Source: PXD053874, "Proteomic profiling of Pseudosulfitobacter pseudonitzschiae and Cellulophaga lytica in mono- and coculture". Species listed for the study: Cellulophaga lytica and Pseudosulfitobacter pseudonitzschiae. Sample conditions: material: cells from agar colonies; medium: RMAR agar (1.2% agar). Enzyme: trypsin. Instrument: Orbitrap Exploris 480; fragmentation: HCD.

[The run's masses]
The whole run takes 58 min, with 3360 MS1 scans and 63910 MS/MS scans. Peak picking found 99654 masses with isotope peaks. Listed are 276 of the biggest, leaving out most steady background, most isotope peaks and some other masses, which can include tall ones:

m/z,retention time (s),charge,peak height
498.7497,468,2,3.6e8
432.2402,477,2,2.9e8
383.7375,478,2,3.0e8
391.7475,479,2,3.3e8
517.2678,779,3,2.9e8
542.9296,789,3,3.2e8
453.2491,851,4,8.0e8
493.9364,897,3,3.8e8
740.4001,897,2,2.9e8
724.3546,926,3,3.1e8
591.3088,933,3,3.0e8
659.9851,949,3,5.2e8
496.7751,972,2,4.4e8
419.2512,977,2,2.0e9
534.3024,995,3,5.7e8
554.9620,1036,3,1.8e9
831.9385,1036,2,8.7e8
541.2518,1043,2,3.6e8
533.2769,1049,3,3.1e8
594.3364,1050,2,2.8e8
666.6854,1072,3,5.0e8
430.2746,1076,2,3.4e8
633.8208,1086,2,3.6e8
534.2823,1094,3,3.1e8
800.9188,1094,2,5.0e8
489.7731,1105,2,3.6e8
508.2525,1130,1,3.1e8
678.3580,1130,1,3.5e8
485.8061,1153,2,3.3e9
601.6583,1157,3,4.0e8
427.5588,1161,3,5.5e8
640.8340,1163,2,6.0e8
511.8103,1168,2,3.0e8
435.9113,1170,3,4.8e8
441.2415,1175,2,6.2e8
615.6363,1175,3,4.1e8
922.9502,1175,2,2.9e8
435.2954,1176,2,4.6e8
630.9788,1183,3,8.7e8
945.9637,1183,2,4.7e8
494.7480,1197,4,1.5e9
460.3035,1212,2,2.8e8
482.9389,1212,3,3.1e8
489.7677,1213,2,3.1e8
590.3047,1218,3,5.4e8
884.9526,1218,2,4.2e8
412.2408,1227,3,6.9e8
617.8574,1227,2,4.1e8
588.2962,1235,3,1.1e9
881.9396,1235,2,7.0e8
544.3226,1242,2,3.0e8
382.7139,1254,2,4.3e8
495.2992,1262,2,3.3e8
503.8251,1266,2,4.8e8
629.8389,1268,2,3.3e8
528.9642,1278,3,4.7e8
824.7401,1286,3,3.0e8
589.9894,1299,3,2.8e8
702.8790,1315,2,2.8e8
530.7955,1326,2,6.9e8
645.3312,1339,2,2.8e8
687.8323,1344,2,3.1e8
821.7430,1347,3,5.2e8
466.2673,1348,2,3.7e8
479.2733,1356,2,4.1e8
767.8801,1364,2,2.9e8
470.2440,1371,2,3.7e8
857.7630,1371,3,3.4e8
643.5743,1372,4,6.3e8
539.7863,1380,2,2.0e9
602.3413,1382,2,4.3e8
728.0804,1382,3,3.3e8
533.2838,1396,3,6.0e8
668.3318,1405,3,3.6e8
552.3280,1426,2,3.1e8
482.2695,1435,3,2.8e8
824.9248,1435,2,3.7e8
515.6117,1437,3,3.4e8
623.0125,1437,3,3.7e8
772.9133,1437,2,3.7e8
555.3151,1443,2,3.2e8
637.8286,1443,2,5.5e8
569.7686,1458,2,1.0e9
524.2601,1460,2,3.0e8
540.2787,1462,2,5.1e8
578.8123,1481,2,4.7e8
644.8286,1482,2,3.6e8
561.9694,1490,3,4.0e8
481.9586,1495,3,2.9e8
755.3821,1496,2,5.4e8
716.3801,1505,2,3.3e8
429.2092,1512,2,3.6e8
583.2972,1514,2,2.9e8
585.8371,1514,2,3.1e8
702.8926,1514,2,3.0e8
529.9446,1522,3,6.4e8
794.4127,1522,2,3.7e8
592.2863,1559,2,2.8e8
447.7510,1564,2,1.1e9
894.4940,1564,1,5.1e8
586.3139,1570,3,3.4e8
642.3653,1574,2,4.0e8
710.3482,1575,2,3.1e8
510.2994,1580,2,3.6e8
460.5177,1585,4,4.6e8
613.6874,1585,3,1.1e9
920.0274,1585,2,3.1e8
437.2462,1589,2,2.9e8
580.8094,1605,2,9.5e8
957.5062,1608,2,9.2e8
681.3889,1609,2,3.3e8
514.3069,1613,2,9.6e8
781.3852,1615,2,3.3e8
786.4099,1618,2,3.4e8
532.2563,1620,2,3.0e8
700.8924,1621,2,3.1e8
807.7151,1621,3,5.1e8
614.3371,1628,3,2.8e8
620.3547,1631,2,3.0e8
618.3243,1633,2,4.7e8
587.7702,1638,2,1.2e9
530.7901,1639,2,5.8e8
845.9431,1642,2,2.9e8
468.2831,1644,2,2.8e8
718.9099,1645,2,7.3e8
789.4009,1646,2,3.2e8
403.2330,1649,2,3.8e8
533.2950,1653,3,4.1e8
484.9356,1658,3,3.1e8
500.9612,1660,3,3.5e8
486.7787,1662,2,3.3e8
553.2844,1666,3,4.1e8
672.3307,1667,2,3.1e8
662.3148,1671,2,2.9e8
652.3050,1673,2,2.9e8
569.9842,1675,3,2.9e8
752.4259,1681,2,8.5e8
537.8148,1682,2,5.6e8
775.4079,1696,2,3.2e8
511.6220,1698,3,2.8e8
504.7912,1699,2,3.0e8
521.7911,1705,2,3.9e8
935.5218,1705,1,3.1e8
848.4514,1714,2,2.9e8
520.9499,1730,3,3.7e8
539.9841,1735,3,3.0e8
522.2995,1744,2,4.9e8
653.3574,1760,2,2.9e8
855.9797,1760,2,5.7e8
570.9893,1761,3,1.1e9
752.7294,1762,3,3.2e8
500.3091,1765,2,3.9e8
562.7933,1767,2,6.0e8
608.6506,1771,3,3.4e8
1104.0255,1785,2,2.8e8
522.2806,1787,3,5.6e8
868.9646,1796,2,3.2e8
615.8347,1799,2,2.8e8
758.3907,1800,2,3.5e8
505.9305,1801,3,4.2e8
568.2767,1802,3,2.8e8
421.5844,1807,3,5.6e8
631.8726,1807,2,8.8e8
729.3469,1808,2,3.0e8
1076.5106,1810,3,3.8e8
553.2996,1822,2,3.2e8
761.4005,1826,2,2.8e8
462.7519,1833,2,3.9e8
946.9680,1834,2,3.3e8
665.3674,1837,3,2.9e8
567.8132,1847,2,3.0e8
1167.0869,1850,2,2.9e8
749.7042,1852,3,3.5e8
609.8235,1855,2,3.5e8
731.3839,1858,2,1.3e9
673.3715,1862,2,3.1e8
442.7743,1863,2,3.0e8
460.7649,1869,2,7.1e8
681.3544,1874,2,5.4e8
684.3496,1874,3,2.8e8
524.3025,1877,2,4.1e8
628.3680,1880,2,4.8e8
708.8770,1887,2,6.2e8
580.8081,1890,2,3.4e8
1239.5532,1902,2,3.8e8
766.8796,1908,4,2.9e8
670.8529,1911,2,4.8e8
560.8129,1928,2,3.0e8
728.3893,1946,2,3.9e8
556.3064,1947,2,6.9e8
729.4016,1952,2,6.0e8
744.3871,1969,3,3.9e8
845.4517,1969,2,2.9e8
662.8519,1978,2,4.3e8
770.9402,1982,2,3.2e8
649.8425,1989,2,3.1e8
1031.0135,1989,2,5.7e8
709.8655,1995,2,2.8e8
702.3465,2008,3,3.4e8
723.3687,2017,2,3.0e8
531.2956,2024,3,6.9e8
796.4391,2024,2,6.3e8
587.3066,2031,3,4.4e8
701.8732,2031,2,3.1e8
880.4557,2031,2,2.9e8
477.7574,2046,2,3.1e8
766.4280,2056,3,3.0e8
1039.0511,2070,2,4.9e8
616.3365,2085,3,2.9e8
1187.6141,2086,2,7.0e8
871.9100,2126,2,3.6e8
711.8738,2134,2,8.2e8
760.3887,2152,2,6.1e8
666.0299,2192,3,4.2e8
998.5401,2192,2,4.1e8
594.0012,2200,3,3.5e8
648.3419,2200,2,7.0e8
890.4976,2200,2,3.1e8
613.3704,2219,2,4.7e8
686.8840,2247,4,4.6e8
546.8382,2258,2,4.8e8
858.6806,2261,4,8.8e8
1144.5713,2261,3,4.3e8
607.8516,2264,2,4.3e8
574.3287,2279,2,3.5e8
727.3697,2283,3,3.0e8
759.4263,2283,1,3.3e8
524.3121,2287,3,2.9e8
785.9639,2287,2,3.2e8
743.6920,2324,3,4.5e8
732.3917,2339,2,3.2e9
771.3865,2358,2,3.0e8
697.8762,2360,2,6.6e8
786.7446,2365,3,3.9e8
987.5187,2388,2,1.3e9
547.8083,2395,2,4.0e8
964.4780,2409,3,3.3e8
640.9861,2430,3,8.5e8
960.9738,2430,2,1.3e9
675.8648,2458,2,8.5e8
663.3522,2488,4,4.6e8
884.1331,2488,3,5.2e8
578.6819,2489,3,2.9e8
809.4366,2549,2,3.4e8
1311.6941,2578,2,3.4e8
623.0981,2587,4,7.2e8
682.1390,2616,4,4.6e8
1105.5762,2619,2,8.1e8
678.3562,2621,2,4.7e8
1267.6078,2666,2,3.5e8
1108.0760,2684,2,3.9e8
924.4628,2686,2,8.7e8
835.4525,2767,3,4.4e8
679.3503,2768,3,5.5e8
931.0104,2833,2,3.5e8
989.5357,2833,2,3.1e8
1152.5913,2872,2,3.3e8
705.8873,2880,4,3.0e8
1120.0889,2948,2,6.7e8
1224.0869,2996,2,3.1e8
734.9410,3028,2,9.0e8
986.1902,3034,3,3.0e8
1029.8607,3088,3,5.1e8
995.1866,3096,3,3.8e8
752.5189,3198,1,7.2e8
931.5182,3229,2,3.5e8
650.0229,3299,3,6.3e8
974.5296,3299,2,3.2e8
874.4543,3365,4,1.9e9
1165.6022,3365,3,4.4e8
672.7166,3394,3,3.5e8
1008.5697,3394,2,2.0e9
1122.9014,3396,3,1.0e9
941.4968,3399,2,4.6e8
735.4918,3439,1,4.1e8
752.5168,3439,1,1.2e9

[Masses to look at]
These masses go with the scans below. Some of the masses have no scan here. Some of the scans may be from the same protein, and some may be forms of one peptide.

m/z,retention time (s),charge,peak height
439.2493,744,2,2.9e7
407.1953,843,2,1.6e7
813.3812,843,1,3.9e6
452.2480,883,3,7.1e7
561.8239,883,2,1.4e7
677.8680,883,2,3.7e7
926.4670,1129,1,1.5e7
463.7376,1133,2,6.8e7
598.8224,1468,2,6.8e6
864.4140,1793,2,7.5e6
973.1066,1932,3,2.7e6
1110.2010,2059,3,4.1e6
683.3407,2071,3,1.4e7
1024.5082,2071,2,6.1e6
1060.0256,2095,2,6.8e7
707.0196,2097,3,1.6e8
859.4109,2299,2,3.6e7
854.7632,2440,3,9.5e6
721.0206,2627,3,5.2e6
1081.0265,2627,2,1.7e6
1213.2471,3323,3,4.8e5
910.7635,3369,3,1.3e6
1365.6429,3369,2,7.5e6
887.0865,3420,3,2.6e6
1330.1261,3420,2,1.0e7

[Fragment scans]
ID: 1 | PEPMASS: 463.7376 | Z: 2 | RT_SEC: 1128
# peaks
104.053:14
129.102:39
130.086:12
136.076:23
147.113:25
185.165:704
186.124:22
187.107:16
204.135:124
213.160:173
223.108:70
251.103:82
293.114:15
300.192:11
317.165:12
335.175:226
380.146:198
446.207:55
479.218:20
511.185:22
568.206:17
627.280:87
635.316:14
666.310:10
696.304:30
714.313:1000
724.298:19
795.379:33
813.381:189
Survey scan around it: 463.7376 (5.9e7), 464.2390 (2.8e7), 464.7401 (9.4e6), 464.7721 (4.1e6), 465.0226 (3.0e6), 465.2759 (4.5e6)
Fragment assignments: 714.313 y6; 185.165 a2; 335.175 y3; 380.146 internal SYE; 813.381 y7; 213.160 b2; 204.135 y2; 627.280 y5; 251.103 internal SY; 223.108 internal SY-CO; 446.207 y4-H2O; 129.102 y1-H2O; 795.379 y7-H2O; 696.304 y6-H2O; 147.113 y1; 136.076 imm. Y; 186.124 y2-H2O; 511.185 internal SYEM; 187.107 y2-NH3; 293.114 internal YE; 104.053 imm. M; 317.165 y3-H2O; 130.086 y1-NH3; 300.192 b3
Hits: {"LVSYEMGK": 0.99}

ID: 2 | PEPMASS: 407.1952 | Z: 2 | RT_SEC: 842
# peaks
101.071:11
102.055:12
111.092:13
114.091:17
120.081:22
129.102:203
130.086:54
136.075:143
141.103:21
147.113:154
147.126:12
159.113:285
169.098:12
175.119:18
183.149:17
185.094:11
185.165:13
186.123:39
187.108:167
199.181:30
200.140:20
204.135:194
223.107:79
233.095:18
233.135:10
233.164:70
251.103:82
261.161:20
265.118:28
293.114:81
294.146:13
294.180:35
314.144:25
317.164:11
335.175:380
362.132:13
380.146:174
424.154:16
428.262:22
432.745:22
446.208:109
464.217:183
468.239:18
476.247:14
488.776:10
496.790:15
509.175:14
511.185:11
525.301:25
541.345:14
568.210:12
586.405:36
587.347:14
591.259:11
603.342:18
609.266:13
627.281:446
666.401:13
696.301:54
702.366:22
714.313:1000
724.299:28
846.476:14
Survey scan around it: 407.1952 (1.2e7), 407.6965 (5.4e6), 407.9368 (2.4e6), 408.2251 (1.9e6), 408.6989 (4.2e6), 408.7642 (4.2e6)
Compared with scan 1, the neutral mass is about 113.08 Da lighter. Shared peaks include scan 1's y1, y2, y3, y5 and y6. Shifted by that mass: that scan's b3 to 187.108 (b2 here).
Fragment assignments: 714.313 y6; 627.281 y5; 335.175 y3; 159.113 a2; 129.102 y1-H2O; 204.135 y2; 464.217 y4; 380.146 internal SYE; 187.108 b2; 147.113 y1; 136.075 imm. Y; 446.208 y4-H2O; 251.103 internal SY; 293.114 internal YE; 223.107 internal SY-CO; 696.301 y6-H2O; 130.086 y1-NH3; 186.123 y2-H2O; 265.118 internal YE-CO; 314.144 y5^2+; 424.154 internal YEM; 362.132 internal SYE-H2O; 609.266 y5-H2O; 102.055 imm. E; 169.098 b2-H2O; 511.185 internal SYEM; 317.164 y3-H2O
Hits: {"VSYEMGK": 0.99}

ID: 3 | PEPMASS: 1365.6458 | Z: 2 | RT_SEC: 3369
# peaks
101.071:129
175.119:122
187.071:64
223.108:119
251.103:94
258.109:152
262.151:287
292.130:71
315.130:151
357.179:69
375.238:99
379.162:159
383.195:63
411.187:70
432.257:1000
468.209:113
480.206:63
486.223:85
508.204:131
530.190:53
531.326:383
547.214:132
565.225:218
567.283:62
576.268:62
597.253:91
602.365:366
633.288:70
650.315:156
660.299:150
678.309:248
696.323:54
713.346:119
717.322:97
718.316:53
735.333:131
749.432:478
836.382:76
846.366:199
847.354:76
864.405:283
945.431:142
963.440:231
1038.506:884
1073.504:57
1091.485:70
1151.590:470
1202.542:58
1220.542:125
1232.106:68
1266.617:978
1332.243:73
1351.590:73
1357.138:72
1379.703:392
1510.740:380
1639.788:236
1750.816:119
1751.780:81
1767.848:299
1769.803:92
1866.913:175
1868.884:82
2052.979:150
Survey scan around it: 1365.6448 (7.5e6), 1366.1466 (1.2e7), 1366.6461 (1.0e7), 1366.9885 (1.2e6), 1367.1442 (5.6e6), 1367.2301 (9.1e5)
Fragment assignments: 432.257 y4; 1266.617 y11; 1038.506 y9; 749.432 y7; 1151.590 y10; 1379.703 y12; 531.326 y5; 1510.740 y13; 602.365 y6; 1767.848 y15; 262.151 y2; 678.309 b6; 1639.788 y14; 963.440 b9; 565.225 b5; 846.366 b8-H2O; 1866.913 y16; 379.162 b3; 650.315 a6; 258.109 internal QE; 315.130 internal QEG; 2052.979 y18; 660.299 b6-H2O; 945.431 b9-H2O; 547.214 b5-H2O; 508.204 b4; 735.333 b7; 101.071 imm. Q; 1220.542 b11; 175.119 y1; 1750.816 y15-NH3; 223.108 a2; 375.238 y3; 717.322 b7-H2O; 251.103 b2; 486.223 internal EVQE; 847.354 b8-NH3; 1351.590 b12; 1357.138 precursor-NH3^2+; 292.130 internal YQ; 357.179 internal EVQ; 187.071 internal EG; 1202.542 b11-H2O
Hits: {"SYQEGLGEVQEMIDIC[+71.0371]DFAVGLSR": 0.90}

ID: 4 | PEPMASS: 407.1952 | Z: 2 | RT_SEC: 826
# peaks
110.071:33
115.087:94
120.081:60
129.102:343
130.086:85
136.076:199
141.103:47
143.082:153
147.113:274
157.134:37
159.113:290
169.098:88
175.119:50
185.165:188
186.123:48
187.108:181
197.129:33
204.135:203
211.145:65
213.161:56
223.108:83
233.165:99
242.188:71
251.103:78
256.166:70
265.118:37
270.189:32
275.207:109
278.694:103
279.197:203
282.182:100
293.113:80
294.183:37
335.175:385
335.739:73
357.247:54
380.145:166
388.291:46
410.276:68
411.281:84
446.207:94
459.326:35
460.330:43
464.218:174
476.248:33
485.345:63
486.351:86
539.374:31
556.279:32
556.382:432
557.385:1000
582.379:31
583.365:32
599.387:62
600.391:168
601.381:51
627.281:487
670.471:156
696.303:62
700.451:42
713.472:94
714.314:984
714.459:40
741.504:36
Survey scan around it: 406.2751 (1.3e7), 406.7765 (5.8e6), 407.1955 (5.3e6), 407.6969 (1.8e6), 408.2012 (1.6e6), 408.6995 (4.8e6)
Same precursor as scan 2 and at about the same time. The peaks in common include scan 2's b2, y1, y2, y3, y4, y5 and y6.
Fragment assignments: 714.314 y6; 627.281 y5; 335.175 y3; 129.102 y1-H2O; 159.113 a2; 147.113 y1; 204.135 y2; 136.076 imm. Y; 187.108 b2; 464.218 y4; 380.145 internal SYE; 446.207 y4-H2O; 169.098 b2-H2O; 130.086 y1-NH3; 696.303 y6-H2O; 186.123 y2-H2O
Hits: {"VSYEMGK": 0.99}

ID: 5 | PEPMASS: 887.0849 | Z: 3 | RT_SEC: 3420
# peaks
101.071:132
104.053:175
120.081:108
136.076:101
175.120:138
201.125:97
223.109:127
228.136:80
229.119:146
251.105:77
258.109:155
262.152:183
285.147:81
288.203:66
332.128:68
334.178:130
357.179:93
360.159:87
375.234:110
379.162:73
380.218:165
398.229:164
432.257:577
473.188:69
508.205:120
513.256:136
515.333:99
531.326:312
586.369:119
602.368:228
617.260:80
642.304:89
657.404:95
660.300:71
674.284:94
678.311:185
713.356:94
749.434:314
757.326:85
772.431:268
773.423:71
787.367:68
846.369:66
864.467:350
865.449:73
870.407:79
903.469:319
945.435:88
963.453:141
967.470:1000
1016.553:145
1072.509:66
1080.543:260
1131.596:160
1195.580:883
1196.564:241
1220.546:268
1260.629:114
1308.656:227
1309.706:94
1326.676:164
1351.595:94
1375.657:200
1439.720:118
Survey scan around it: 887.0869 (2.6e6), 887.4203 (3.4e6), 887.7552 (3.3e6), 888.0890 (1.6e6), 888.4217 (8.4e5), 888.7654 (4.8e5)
Against scan 3, this peptide measures about 71.04 Da lighter. Shared peaks include scan 3's b12, y1, y2, y3, y4, y5, y6 and y7. Shifted by that mass: scan 3's y9 to 967.470, y10 to 1080.543, y11 to 1195.580, y12 to 1308.656, y13 to 1439.720.
Fragment assignments: 967.470 y9; 1195.580 y11; 432.257 y4; 864.467 y8; 749.434 y7; 531.326 y5; 1220.546 b11; 1080.543 y10; 1196.564 y22-NH3^2+; 602.368 y6; 1308.656 y12; 678.311 b6; 262.152 y2; 104.053 imm. M; 258.109 internal QE; 229.119 internal EV; 963.453 b9; 175.120 y1; 101.071 imm. Q; 223.109 a2; 508.205 b4; 1439.720 y13; 375.234 y3; 120.081 imm. F; 136.076 imm. Y; 201.125 internal LS; 1351.595 b12; 357.179 internal EVQ; 945.435 b9-H2O; 360.159 internal MID; 228.136 internal VQ; 251.105 b2; 379.162 b3; 660.300 b6-H2O; 332.128 internal DIC; 846.369 b8-H2O
Hits: {"SYQEGLGEVQEMIDICDFAVGLSR": 0.90}

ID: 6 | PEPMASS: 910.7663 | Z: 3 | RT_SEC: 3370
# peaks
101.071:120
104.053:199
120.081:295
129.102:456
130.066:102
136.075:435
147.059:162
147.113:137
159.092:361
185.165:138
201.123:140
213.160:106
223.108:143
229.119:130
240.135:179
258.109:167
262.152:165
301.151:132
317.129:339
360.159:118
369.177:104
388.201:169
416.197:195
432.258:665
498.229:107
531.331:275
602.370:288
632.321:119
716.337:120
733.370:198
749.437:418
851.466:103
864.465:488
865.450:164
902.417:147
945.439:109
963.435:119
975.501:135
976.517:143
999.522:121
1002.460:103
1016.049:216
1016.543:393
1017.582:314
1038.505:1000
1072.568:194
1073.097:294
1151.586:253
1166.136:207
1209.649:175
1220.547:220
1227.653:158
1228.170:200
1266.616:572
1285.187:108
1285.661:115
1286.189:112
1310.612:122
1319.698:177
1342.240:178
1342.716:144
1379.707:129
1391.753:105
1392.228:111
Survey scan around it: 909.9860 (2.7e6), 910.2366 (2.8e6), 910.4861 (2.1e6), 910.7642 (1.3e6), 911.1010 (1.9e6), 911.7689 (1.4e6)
The same neutral mass as scan 3, in a different charge state and at about the same time. The peaks in common include that scan's y4, y5, y6, y7, y9, y10, y11 and y12.
Fragment assignments: 1038.505 y9; 432.258 y4; 1266.616 y11; 864.465 y8; 136.075 imm. Y; 749.437 y7; 120.081 imm. F; 602.370 y6; 531.331 y5; 1151.586 y10; 1220.547 b11; 104.053 imm. M; 258.109 internal QE; 262.152 y2; 223.108 a2; 201.123 internal LS; 229.119 internal EV; 1379.707 y12; 101.071 imm. Q; 963.435 b9; 360.159 internal MID; 945.439 b9-H2O
Hits: {"SYQEGLGEVQEMIDIC[+71.0371]DFAVGLSR": 0.90}

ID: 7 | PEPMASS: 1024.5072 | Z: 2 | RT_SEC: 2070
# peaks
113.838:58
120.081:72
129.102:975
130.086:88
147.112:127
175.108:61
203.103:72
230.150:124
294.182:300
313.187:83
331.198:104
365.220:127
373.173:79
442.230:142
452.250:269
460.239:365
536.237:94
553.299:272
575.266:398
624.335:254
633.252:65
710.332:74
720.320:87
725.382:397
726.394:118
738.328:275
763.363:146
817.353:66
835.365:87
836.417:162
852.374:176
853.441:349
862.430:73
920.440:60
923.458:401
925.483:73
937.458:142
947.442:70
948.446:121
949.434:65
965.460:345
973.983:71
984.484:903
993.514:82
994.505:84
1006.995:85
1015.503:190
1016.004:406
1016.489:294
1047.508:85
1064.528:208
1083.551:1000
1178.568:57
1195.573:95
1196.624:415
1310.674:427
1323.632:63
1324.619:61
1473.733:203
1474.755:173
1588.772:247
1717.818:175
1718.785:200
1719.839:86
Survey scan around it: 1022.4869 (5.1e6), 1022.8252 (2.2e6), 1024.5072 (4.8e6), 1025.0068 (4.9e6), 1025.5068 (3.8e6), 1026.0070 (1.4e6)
Fragment assignments: 1083.551 y10; 129.102 y1-H2O; 984.484 y9; 1310.674 y12; 1196.624 y11; 1016.004 precursor-NH3^2+; 923.458 y16^2+; 575.266 b5; 725.382 y7; 460.239 b4; 853.441 y8; 965.460 b8; 294.182 y2; 738.328 b6; 553.299 y5; 452.250 y4; 624.335 y6; 1588.772 y14; 1064.528 b9; 1473.733 y13; 1015.503 precursor-H2O^2+; 852.374 b7; 1717.818 y15; 836.417 y8-NH3; 442.230 b4-H2O; 937.458 a8; 365.220 y3; 147.112 y1; 230.150 internal TK; 331.198 b3; 1195.573 b10; 536.237 internal KEDY; 130.086 y1-NH3; 720.320 b6-H2O; 1047.508 b9-NH3; 313.187 b3-H2O; 373.173 internal KED; 710.332 a6; 203.103 b2; 120.081 imm. F; 973.983 y17^2+; 947.442 b8-H2O; 1323.632 b11; 175.108 a2
Hits: {"TTKEDYNIVMQTATSAFK": 0.99}

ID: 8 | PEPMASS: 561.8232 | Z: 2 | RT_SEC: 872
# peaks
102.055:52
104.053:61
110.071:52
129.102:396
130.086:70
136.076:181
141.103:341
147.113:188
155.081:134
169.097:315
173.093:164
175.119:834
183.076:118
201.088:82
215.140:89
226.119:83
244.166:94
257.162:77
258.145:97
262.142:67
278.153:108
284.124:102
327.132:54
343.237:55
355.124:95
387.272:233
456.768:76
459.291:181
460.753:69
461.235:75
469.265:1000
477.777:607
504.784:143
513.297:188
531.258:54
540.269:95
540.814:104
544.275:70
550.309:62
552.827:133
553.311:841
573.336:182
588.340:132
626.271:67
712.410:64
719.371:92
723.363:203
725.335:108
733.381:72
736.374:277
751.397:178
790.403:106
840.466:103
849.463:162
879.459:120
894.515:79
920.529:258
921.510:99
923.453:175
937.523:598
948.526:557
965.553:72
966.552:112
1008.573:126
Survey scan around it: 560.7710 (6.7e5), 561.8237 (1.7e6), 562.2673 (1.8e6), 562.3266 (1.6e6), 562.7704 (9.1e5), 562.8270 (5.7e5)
Fragment assignments: 469.265 y8-NH3^2+; 553.311 precursor-NH3^2+; 175.119 y1; 477.777 y8^2+; 937.523 y8-NH3; 948.526 b9; 141.103 a2; 169.097 b2; 736.374 b7; 920.529 a9; 387.272 y3; 513.297 y9^2+; 573.336 y5; 849.463 b8; 504.784 y9-NH3^2+; 840.466 y7-NH3; 226.119 internal PQ; 257.162 y2-NH3; 712.410 y6-NH3; 550.309 b5; 102.055 imm. E
Hits: {"PAPQRGEIVR": 0.99}

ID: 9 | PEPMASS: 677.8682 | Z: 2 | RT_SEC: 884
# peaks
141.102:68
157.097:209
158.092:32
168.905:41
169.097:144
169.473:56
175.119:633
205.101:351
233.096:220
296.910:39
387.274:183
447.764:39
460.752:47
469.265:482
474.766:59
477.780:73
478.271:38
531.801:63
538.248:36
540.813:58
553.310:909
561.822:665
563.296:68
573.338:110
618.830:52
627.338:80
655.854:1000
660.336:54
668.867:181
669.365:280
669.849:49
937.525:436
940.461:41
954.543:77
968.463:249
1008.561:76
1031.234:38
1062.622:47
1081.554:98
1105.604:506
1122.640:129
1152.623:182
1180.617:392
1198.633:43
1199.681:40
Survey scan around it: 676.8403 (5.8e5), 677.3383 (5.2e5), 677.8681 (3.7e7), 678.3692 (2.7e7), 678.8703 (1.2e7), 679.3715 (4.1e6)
Relative to scan 8, the neutral mass is about 232.09 Da heavier. The two peak together, so the shorter may have broken off the longer in the ion source. Recurring here: that scan's y1, y3, y5 and y8^2+. Moved by the same mass: scan 8's b7 to 968.463 (b9 here), b8 to 1081.554 (b10 here), b9 to 1180.617 (b11 here).
Fragment assignments: 553.310 y10-NH3^2+; 561.822 y10^2+; 175.119 y1; 1105.604 y10-NH3; 469.265 y8-NH3^2+; 937.525 y8-NH3; 1180.617 b11; 205.101 a2; 669.365 precursor-NH3^2+; 968.463 b9; 233.096 b2; 387.274 y3; 1152.623 a11; 668.867 precursor-H2O^2+; 169.097 internal PA; 1122.640 y10; 573.338 y5; 1081.554 b10; 627.338 y11^2+; 954.543 y8; 1008.561 y9-NH3; 477.780 y8^2+; 141.102 internal PA-CO; 618.830 y11-NH3^2+; 158.092 y1-NH3
Hits: {"TMPAPQRGEIVR": 0.99}

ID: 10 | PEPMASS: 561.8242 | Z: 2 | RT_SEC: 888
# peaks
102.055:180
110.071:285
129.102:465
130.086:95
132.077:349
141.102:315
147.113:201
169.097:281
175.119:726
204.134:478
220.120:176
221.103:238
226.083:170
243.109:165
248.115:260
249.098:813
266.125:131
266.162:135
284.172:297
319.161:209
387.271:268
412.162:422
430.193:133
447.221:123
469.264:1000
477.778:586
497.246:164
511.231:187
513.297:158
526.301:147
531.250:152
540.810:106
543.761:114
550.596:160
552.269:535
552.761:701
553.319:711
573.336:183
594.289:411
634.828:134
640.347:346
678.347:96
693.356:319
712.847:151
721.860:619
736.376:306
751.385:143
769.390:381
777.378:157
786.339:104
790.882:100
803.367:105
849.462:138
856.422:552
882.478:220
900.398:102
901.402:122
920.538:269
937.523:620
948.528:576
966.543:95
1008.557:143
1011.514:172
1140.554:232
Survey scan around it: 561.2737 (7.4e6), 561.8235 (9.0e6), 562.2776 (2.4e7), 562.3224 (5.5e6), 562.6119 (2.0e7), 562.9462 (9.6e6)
Same precursor as scan 8 and at about the same time. Shared peaks include that scan's b7, b8, b9, y1, y3, y5, y8^2+ and y9^2+.
Fragment assignments: 469.264 y8-NH3^2+; 175.119 y1; 937.523 y8-NH3; 477.778 y8^2+; 948.528 b9; 141.102 a2; 736.376 b7; 169.097 b2; 920.538 a9; 387.271 y3; 573.336 y5; 102.055 imm. E; 513.297 y9^2+; 1008.557 y9-NH3; 849.462 b8
Hits: {"PAPQRGEIVR": 0.99}

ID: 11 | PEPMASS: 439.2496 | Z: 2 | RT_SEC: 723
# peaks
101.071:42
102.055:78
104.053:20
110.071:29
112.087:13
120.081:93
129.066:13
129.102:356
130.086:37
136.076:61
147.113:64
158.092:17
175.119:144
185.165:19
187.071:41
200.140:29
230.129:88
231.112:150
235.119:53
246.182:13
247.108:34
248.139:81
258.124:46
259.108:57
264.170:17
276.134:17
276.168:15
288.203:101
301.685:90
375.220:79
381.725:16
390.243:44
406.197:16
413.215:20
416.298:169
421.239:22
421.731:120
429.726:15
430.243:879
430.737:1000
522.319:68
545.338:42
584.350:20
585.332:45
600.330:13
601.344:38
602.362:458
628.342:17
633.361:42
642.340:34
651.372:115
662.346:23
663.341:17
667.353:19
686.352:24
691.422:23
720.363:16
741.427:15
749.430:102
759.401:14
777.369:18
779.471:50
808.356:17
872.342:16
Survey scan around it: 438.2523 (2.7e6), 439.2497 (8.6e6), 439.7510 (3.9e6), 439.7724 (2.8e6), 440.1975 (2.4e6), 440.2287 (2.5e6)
Fragment assignments: 430.737 precursor-NH3^2+; 430.243 precursor-H2O^2+; 602.362 y5; 416.298 y3; 175.119 y1; 749.430 y6; 288.203 y2; 120.081 imm. F; 301.685 y5^2+; 248.139 a2; 375.220 y6^2+; 102.055 imm. E; 259.108 b2-NH3; 258.124 b2-H2O; 585.332 y5-NH3; 545.338 y4; 101.071 a1; 187.071 internal GE; 686.352 b6-NH3; 584.350 y5-H2O; 264.170 y4-H2O^2+; 158.092 y1-NH3; 276.134 b2; 112.087 imm. R-NH3
Hits: {"QFGEKLR": 0.99}

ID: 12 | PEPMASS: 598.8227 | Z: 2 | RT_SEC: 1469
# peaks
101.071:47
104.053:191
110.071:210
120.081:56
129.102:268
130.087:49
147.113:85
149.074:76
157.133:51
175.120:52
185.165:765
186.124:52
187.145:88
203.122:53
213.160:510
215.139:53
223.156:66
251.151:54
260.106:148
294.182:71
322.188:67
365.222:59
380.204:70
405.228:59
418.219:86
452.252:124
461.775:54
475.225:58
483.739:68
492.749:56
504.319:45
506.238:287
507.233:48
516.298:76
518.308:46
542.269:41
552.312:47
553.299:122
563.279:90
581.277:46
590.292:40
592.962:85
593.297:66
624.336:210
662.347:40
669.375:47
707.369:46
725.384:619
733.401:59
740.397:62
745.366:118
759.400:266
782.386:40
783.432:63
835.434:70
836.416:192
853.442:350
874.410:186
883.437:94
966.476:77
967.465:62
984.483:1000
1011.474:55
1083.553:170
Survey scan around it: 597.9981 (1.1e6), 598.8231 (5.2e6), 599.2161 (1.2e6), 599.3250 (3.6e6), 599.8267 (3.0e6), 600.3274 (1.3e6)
Compared with scan 7, this peptide measures about 851.37 Da lighter. Shared peaks include scan 7's y3, y4, y5, y6, y7, y8, y9 and y10. Moved by the same mass: scan 7's b9 to 213.160 (b2 here).
Fragment assignments: 984.483 y9; 185.165 a2; 725.384 y7; 213.160 b2; 853.442 y8; 129.102 y1-H2O; 624.336 y6; 836.416 y8-NH3; 104.053 imm. M; 1083.553 y10; 260.106 internal MQ; 452.252 y4; 553.299 y5; 418.219 y8-H2O^2+; 147.113 y1; 966.476 y9-H2O; 294.182 y2; 835.434 y8-H2O; 483.739 y9-H2O^2+; 967.465 y9-NH3; 365.222 y3; 120.081 imm. F; 492.749 y9^2+; 130.087 y1-NH3; 101.071 imm. Q; 707.369 y7-H2O
Hits: {"IVMQTATSAFK": 0.99}

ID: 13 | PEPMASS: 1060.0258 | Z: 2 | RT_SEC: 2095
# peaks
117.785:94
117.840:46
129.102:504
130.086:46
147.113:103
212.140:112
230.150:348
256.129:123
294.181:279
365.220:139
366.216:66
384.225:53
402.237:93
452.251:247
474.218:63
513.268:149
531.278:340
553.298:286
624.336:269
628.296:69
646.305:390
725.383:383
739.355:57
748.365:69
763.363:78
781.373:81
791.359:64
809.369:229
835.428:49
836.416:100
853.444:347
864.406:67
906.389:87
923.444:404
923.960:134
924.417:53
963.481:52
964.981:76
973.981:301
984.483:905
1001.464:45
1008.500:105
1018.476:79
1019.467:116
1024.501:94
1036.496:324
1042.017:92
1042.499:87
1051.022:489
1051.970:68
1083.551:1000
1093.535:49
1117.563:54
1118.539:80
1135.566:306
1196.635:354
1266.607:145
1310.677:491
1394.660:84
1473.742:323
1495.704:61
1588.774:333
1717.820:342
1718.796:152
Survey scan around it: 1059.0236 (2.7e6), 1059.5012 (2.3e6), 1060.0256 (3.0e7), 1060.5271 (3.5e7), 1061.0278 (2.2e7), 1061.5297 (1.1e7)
Compared with scan 7, the neutral mass is about 71.04 Da heavier. Shared peaks include scan 7's y9, y10, y11, y12, y13, y14, y15 and y17^2+. Shifted by that mass: that scan's b3 to 402.237 (b4 here), b4 to 531.278 (b5 here), b5 to 646.305 (b6 here), b6 to 809.369 (b7 here), b8 to 1036.496 (b9 here).
Fragment assignments: 1083.551 y10; 984.483 y9; 129.102 y1-H2O; 1310.677 y12; 1051.022 precursor-H2O^2+; 646.305 b6; 725.383 y7; 1196.635 y11; 230.150 internal TK; 853.444 y8; 1717.820 y15; 531.278 b5; 1588.774 y14; 1036.496 b9; 1473.742 y13; 1135.566 b10; 973.981 y17^2+; 553.298 y5; 294.181 y2; 624.336 y6; 452.251 y4; 809.369 b7; 513.268 b5-H2O; 1266.607 b11; 365.220 y3; 256.129 b3-H2O; 1019.467 b9-NH3; 212.140 internal TK-H2O; 1008.500 a9; 147.113 y1; 836.416 y8-NH3; 1024.501 y18^2+; 402.237 b4; 906.389 b8-NH3; 1394.660 b12; 781.373 a7; 1118.539 b10-NH3; 1018.476 b9-H2O; 964.981 y17-H2O^2+; 628.296 b6-H2O; 748.365 b13^2+; 791.359 b7-H2O; 474.218 internal TKED; 1495.704 b13; 739.355 b13-H2O^2+; 1117.563 b10-H2O; 384.225 b4-H2O; 835.428 y8-H2O; 130.086 y1-NH3
Hits: {"ATTKEDYNIVMQTATSAFK": 0.99}

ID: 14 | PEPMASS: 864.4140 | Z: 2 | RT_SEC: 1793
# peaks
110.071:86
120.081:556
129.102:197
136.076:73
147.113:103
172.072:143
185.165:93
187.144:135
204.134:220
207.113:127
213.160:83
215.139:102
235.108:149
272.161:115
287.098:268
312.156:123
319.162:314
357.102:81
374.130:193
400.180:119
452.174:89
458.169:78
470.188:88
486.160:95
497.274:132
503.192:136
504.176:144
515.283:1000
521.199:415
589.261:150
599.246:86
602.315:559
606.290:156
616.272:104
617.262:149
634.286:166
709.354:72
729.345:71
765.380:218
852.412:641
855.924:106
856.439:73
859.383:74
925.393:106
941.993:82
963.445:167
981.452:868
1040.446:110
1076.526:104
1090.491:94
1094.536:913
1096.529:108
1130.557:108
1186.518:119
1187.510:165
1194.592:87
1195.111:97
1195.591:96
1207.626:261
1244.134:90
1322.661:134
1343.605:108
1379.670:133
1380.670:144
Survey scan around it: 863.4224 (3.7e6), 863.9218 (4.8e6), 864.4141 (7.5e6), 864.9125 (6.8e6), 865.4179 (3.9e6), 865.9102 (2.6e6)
Fragment assignments: 515.283 y5; 1094.536 y10; 981.452 y9; 852.412 y8; 602.315 y6; 120.081 imm. F; 521.199 b5; 319.162 y3; 287.098 internal NGD; 1207.626 y11; 204.134 y2; 765.380 y7; 129.102 y1-H2O; 374.130 internal SNGD; 963.445 b9; 634.286 b6; 606.290 a6; 235.108 b2; 617.262 b6-NH3; 504.176 b5-NH3; 1380.670 y13 M+1; 172.072 internal NG; 503.192 b5-H2O; 1379.670 y13; 497.274 y5-H2O; 207.113 a2; 312.156 internal PVD; 400.180 internal NGDI; 616.272 b6-H2O; 1076.526 y10-H2O; 147.113 y1; 859.383 b8-NH3; 136.076 imm. Y
Hits: {"FSNGDIIESYSPVDGK": 0.99}

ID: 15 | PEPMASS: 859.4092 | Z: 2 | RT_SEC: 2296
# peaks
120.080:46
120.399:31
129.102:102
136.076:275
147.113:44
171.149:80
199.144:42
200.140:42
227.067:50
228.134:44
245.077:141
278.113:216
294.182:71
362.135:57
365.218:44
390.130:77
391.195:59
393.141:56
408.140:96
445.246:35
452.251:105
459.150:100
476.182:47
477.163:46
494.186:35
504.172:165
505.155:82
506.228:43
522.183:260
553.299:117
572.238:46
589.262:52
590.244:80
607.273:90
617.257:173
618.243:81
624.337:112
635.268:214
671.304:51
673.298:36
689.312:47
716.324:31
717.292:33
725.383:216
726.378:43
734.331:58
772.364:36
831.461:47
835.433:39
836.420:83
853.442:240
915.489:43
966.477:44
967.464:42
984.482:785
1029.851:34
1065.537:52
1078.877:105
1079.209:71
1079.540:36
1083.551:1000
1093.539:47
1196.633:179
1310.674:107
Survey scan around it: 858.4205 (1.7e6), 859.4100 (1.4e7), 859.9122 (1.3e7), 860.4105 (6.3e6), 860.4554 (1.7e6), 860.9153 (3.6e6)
Against scan 7, the neutral mass is about 330.20 Da lighter. Recurring here: scan 7's y5, y6, y7, y8, y9, y10, y11 and y12. Shifted by that mass: scan 7's b5 to 245.077 (b2 here), b6 to 408.140 (b3 here), b7 to 522.183 (b4 here), b8 to 635.268 (b5 here), b9 to 734.331 (b6 here).
Fragment assignments: 1083.551 y10; 984.482 y9; 136.076 imm. Y; 522.183 b4; 853.442 y8; 278.113 internal YN; 725.383 y7; 635.268 b5; 1196.633 y11; 617.257 b5-H2O; 504.172 b4-H2O; 245.077 b2; 553.299 y5; 624.337 y6; 1310.674 y12; 452.251 y4; 129.102 y1-H2O; 408.140 b3; 607.273 a5; 836.420 y8-NH3; 505.155 b4-NH3; 618.243 b5-NH3; 390.130 b3-H2O; 294.182 y2; 391.195 internal YNI; 734.331 b6; 393.141 internal DYN; 1065.537 y10-H2O; 227.067 b2-H2O; 120.080 imm. F; 228.134 internal NI; 147.113 y1; 966.477 y9-H2O; 365.218 y3; 506.228 internal DYNI; 200.140 internal NI-CO; 967.464 y9-NH3; 835.433 y8-H2O; 494.186 a4; 716.324 b6-H2O
Hits: {"EDYNIVMQTATSAFK": 0.99}

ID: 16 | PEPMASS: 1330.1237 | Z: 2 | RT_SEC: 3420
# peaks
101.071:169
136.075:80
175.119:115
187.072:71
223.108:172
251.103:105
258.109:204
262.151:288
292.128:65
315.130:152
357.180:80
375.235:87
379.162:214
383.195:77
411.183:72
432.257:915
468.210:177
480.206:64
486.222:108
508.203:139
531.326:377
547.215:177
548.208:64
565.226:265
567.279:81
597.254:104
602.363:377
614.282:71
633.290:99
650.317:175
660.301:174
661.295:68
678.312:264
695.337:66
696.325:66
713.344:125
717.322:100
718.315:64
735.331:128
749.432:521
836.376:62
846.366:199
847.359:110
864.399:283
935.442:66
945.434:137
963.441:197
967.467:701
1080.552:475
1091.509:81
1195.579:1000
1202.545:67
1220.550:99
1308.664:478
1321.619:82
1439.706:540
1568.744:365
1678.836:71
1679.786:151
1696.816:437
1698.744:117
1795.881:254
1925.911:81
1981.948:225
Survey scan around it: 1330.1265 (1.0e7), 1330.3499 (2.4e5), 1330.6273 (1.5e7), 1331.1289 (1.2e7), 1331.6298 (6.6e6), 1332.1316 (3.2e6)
Same neutral mass as scan 5, in a different charge state and at about the same time. Shared peaks include scan 5's y5, y6, y7, y9, y10, y11, y12 and y13.
Fragment assignments: 1195.579 y11; 432.257 y4; 967.467 y9; 1439.706 y13; 749.432 y7; 1308.664 y12; 1080.552 y10; 1696.816 y15; 602.363 y6; 531.326 y5; 1568.744 y14; 262.151 y2; 565.226 b5; 678.312 b6; 1795.881 y16; 1981.948 y18; 379.162 b3; 258.109 internal QE; 846.366 b8-H2O; 963.441 b9; 547.215 b5-H2O; 650.317 a6; 660.301 b6-H2O; 223.108 a2; 101.071 imm. Q; 315.130 internal QEG; 1679.786 y15-NH3; 508.203 b4; 945.434 b9-H2O; 735.331 b7; 175.119 y1; 486.222 internal EVQE; 251.103 b2; 717.322 b7-H2O; 1220.550 b11; 375.235 y3; 1321.619 precursor-NH3^2+; 1091.509 b10; 357.180 internal EVQ; 136.075 imm. Y; 187.072 internal EG; 1202.545 b11-H2O; 935.442 a9; 292.128 internal YQ; 480.206 a4
Hits: {"SYQEGLGEVQEMIDICDFAVGLSR": 0.90}

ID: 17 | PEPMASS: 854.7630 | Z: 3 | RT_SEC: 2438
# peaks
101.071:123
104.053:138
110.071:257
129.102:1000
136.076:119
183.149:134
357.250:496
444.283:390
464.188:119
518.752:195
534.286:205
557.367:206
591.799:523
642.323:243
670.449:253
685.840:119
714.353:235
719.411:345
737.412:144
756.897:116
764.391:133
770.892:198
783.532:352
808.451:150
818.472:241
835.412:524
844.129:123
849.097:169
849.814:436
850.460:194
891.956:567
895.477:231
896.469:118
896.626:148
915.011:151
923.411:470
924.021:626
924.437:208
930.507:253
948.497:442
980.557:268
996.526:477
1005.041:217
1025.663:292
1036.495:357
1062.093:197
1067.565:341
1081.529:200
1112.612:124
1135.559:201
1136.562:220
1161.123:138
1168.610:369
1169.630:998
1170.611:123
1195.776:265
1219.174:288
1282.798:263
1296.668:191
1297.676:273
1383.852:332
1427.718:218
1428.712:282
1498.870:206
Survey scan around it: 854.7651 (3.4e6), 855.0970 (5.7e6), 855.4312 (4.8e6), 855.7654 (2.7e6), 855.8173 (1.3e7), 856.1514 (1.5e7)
Compared with scan 13, this peptide measures about 443.23 Da heavier. Recurring here: scan 13's b9 and b10. Moved by the same mass: that scan's y2 to 737.412 (y5 here), y3 to 808.451 (y6 here), y4 to 895.477 (y7 here), y5 to 996.526 (y8 here), y6 to 1067.565 (y9 here).
Fragment assignments: 996.526 y8; 923.411 b8; 1168.610 y10; 1036.495 b9; 1067.565 y9; 1428.712 y12 M+1; 1297.676 y11 M+1; 714.353 y12^2+; 895.477 y7; 1136.562 y19-NH3^2+; 1427.718 y12; 534.286 y9^2+; 1135.559 b10; 518.752 b9^2+; 1296.668 y11; 808.451 y6; 737.412 y5; 104.053 imm. M; 101.071 imm. Q; 136.076 imm. Y
Hits: {"ATTKEDYNIVMQTATSAFKTWR": 0.90}

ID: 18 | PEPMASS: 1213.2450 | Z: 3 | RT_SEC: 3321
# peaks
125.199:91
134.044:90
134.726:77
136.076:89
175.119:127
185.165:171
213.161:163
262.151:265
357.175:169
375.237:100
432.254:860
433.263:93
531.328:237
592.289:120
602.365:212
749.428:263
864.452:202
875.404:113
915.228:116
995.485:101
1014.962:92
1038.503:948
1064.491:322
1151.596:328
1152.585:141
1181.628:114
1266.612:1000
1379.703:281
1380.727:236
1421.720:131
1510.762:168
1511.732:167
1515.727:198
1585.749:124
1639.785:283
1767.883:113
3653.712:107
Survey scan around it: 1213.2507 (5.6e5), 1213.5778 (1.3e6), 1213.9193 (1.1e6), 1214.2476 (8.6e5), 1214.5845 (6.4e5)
Against scan 6, this peptide measures about 907.44 Da heavier. Recurring here: that scan's y5, y6, y7, y8, y9, y10, y11 and y12.
Fragment assignments: 1266.612 y11; 1038.503 y9; 432.254 y4; 1151.596 y10; 1064.491 b19^2+; 1639.785 y14; 1379.703 y12; 262.151 y2; 749.428 y7; 531.328 y5; 602.365 y6; 864.452 y8; 185.165 a2; 357.175 internal EVQ; 1510.762 y13; 213.161 b2; 175.119 y1; 1585.749 b14; 592.289 b5; 875.404 y15-H2O^2+; 995.485 b9; 375.237 y3; 136.076 imm. Y
Hits: {"LVSYEMGKSYQEGLGEVQEMIDIC[+71.0371]DFAVGLSR": 0.90}

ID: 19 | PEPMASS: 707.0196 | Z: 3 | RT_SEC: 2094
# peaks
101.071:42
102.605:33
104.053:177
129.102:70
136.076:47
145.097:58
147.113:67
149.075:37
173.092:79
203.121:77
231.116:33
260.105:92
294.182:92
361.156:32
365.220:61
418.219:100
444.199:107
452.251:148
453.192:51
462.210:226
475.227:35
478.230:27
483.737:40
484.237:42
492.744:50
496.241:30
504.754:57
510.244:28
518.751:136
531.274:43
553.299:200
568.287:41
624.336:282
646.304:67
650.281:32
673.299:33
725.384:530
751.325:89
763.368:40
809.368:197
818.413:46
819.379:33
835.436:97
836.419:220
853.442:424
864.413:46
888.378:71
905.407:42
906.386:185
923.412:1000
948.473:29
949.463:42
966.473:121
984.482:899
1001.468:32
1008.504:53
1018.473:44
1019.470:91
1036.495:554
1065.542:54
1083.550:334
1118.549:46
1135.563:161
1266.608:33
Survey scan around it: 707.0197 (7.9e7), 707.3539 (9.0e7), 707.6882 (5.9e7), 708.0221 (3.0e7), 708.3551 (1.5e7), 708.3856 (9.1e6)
The same neutral mass as scan 13, in a different charge state and at about the same time. Shared peaks include that scan's y3, y4, y5, y6, y7, y8, y9 and y10.
Fragment assignments: 923.412 b8; 984.482 y9; 1036.495 b9; 725.384 y7; 853.442 y8; 1083.550 y10; 624.336 y6; 462.210 b8^2+; 836.419 y8-NH3; 553.299 y5; 809.368 b7; 906.386 b8-NH3; 104.053 imm. M; 1135.563 b10; 452.251 y4; 518.751 b9^2+; 966.473 y9-H2O; 418.219 y8-H2O^2+; 835.436 y8-H2O; 260.105 internal MQ; 294.182 y2; 1019.470 b9-NH3; 173.092 b2; 203.121 internal VM-CO; 129.102 y1-H2O; 147.113 y1; 646.304 b6; 365.220 y3; 145.097 a2; 1065.542 y10-H2O; 1008.504 a9; 492.744 y9^2+; 136.076 imm. Y; 531.274 b5; 101.071 imm. Q; 905.407 b8-H2O; 484.237 y9-NH3^2+; 568.287 b10^2+; 483.737 y9-H2O^2+; 231.116 internal VM; 1266.608 b11; 361.156 internal MQT
Hits: {"ATTKEDYNIVMQTATSAFK": 0.99}

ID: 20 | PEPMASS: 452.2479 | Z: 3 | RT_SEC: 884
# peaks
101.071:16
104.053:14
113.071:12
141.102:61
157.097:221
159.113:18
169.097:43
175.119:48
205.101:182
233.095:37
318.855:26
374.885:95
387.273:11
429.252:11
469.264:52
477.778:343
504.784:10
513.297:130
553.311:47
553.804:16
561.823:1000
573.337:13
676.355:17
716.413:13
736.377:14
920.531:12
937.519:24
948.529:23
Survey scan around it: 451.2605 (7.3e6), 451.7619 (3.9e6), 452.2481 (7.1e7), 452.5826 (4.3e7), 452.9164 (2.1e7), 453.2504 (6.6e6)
The same neutral mass as scan 9, in a different charge state and at about the same time. The peaks in common include scan 9's b2, y1, y3, y5, y8^2+ and y10^2+.
Fragment assignments: 561.823 y10^2+; 477.778 y8^2+; 205.101 a2; 513.297 y9^2+; 374.885 y10^3+; 141.102 internal PA-CO; 469.264 y8-NH3^2+; 175.119 y1; 553.311 y10-NH3^2+; 169.097 internal PA; 233.095 b2; 937.519 y8-NH3; 101.071 imm. Q; 104.053 imm. M; 573.337 y5; 387.273 y3; 429.252 y7^2+; 504.784 y9-NH3^2+
Hits: {"TMPAPQRGEIVR": 0.99}

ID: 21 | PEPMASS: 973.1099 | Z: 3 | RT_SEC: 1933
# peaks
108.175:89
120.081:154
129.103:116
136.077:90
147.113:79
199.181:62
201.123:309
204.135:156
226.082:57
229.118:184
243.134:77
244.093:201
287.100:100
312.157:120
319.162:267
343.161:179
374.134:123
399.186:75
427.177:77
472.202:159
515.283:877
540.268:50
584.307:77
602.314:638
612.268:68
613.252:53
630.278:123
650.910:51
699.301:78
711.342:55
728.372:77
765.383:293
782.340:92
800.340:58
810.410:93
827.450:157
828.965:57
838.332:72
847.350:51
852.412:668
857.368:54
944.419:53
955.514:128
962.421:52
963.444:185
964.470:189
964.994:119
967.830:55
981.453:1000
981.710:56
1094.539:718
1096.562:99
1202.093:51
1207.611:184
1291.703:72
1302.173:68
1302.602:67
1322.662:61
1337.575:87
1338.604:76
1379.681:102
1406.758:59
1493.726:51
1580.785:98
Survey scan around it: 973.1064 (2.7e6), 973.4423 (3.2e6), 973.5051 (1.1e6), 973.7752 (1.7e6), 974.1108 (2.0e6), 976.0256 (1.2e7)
Against scan 14, the neutral mass is about 1189.49 Da heavier. Shared peaks include scan 14's y5, y6, y7, y8, y9, y10, y11 and y13.
Fragment assignments: 981.453 y9; 515.283 y5; 1094.539 y10; 852.412 y8; 602.314 y6; 201.123 a2; 765.383 y7; 319.162 y3; 244.093 internal NE; 963.444 y9-H2O; 229.118 b2; 1207.611 y11; 343.161 b3; 472.202 b4; 204.135 y2; 120.081 imm. F; 374.134 internal SNGD; 630.278 b6; 312.157 internal PVD; 129.103 y1-H2O; 1379.681 y13; 287.100 internal NGD; 136.077 imm. Y; 1337.575 b13; 147.113 y1; 699.301 b7-H2O; 243.134 internal IE; 584.307 y6-H2O; 399.186 internal SPVD; 612.268 b6-H2O; 1322.662 y12; 800.340 b8-H2O; 226.082 internal NE-H2O; 857.368 b9-H2O; 613.252 b6-NH3; 962.421 b10; 1493.726 y14
Hits: {"DINEGTSTGSNNFSNGDIIESYSPVDGK": 0.99}

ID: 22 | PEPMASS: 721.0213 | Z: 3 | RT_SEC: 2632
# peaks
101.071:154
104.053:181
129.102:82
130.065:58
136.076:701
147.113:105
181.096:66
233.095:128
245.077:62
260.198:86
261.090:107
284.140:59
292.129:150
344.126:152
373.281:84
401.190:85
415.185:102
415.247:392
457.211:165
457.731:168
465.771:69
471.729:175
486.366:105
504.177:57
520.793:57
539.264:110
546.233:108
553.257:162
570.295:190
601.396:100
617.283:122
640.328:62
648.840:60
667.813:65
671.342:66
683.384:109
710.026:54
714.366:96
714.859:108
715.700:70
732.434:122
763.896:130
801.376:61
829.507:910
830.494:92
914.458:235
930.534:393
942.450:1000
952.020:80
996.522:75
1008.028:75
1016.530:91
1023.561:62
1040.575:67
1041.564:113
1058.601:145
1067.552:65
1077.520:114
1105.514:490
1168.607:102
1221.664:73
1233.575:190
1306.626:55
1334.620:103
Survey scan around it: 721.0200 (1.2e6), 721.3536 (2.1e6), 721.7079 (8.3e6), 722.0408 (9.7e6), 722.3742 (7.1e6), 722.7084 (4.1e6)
Against scan 17, this peptide measures about 401.23 Da lighter. Shared peaks include that scan's y8, y9, y10 and y12^2+.
Fragment assignments: 136.076 imm. Y; 104.053 imm. M; 101.071 imm. Q; 763.896 y13^2+; 1168.607 y10; 714.366 y12^2+; 996.522 y8; 1067.552 y9; 245.077 b2; 640.328 y11-NH3^2+; 648.840 y11^2+; 504.177 b4-H2O
Hits: {"EDYNIVMQTATSAFKTWR": 0.90}

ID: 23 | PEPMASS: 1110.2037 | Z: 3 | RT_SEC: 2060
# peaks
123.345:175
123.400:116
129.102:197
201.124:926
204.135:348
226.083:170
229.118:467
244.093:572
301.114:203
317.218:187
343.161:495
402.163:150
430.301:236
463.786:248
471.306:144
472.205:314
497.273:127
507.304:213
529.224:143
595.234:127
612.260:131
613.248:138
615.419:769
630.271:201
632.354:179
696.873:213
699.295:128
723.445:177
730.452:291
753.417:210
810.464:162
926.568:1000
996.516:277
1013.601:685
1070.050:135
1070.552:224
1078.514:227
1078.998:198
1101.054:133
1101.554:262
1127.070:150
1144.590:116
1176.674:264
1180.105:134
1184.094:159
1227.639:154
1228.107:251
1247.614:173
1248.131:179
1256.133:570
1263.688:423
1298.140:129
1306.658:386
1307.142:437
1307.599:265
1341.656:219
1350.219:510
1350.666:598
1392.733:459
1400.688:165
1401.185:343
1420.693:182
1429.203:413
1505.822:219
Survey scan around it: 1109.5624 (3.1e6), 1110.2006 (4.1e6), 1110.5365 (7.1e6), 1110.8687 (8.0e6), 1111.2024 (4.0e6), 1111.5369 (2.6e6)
Relative to scan 21, the neutral mass is about 411.28 Da heavier. Shared peaks include scan 21's b2, b3, b4, b6 and y2. Moved by the same mass: scan 21's y3 to 730.452 (y7 here), y5 to 926.568 (y9 here), y6 to 1013.601 (y10 here), y7 to 1176.674 (y11 here), y8 to 1263.688 (y12 here).
Fragment assignments: 926.568 y9; 201.124 a2; 615.419 y6; 1013.601 y10; 244.093 internal NE; 1256.133 y24^2+; 343.161 b3; 229.118 b2; 1392.733 y13; 1263.688 y12; 1429.203 y28^2+; 1306.658 y25^2+; 204.135 y2; 1401.185 y27^2+ M+1; 472.205 b4; 730.452 y7; 996.516 y19^2+; 1176.674 y11; 463.786 y9^2+; 430.301 y4; 1070.552 y20^2+ M+1; 1505.822 y14; 1341.656 y26-NH3^2+; 507.304 y10^2+; 696.873 y13^2+; 753.417 y14^2+; 301.114 internal NEG; 630.271 b6; 129.102 y1-H2O; 317.218 y3; 1420.693 y28-NH3^2+; 632.354 y12^2+; 1247.614 y24-NH3^2+; 226.083 internal NE-H2O; 1400.688 y27^2+; 1184.094 y22^2+; 402.163 internal NEGT; 1127.070 y21^2+; 529.224 b5; 613.248 b6-NH3; 1070.050 y20^2+; 612.260 b6-H2O; 1298.140 y25-NH3^2+; 699.295 b7-H2O; 497.273 internal PVDGK
Hits: {"DINEGTSTGSNNFSNGDIIESYSPVDGKLIGK": 0.99}

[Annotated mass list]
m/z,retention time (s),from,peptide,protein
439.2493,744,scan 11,QFGEKLR,aldehyde dehydrogenase (NAD(+)) (F0RFK8)
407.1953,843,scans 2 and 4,VSYEMGK,aldehyde dehydrogenase (NAD(+)) (F0RFK8)
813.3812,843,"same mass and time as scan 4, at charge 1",VSYEMGK,aldehyde dehydrogenase (NAD(+)) (F0RFK8)
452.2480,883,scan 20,TMPAPQRGEIVR,aldehyde dehydrogenase (NAD(+)) (F0RFK8)
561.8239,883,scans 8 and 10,PAPQRGEIVR,aldehyde dehydrogenase (NAD(+)) (F0RFK8)
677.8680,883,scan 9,TMPAPQRGEIVR,aldehyde dehydrogenase (NAD(+)) (F0RFK8)
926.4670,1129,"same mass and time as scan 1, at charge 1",LVSYEMGK,aldehyde dehydrogenase (NAD(+)) (F0RFK8)
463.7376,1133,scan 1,LVSYEMGK,aldehyde dehydrogenase (NAD(+)) (F0RFK8)
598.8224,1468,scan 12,IVMQTATSAFK,aldehyde dehydrogenase (NAD(+)) (F0RFK8)
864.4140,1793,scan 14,FSNGDIIESYSPVDGK,aldehyde dehydrogenase (NAD(+)) (F0RFK8)
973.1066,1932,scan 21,DINEGTSTGSNNFSNGDIIESYSPVDGK,aldehyde dehydrogenase (NAD(+)) (F0RFK8)
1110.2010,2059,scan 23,DINEGTSTGSNNFSNGDIIESYSPVDGKLIGK,aldehyde dehydrogenase (NAD(+)) (F0RFK8)
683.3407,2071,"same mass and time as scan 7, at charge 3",TTKEDYNIVMQTATSAFK,aldehyde dehydrogenase (NAD(+)) (F0RFK8)
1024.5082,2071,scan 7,TTKEDYNIVMQTATSAFK,aldehyde dehydrogenase (NAD(+)) (F0RFK8)
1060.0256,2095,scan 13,ATTKEDYNIVMQTATSAFK,aldehyde dehydrogenase (NAD(+)) (F0RFK8)
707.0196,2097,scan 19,ATTKEDYNIVMQTATSAFK,aldehyde dehydrogenase (NAD(+)) (F0RFK8)
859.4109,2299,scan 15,EDYNIVMQTATSAFK,aldehyde dehydrogenase (NAD(+)) (F0RFK8)
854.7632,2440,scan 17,ATTKEDYNIVMQTATSAFKTWR,aldehyde dehydrogenase (NAD(+)) (F0RFK8)
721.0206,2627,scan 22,EDYNIVMQTATSAFKTWR,aldehyde dehydrogenase (NAD(+)) (F0RFK8)
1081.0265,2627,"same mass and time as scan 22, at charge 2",EDYNIVMQTATSAFKTWR,aldehyde dehydrogenase (NAD(+)) (F0RFK8)
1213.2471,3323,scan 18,LVSYEMGKSYQEGLGEVQEMIDIC[+71.0371]DFAVGLSR,aldehyde dehydrogenase (NAD(+)) (F0RFK8)
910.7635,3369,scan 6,SYQEGLGEVQEMIDIC[+71.0371]DFAVGLSR,aldehyde dehydrogenase (NAD(+)) (F0RFK8)
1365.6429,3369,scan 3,SYQEGLGEVQEMIDIC[+71.0371]DFAVGLSR,aldehyde dehydrogenase (NAD(+)) (F0RFK8)
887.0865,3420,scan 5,SYQEGLGEVQEMIDICDFAVGLSR,aldehyde dehydrogenase (NAD(+)) (F0RFK8)
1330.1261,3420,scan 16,SYQEGLGEVQEMIDICDFAVGLSR,aldehyde dehydrogenase (NAD(+)) (F0RFK8)

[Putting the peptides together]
- Scans 1, 2, 3, 4, 5, 6, 7, 8, 9, 10, 11, 12, 13, 14, 15, 16, 17, 18, 19, 20, 21, 22 and 23: 16 peptides of aldehyde dehydrogenase (NAD(+)) (Celly_1128, F0RFK8). These scans cover residues 21-52, 55-95 and 104-135 of its 517 residues.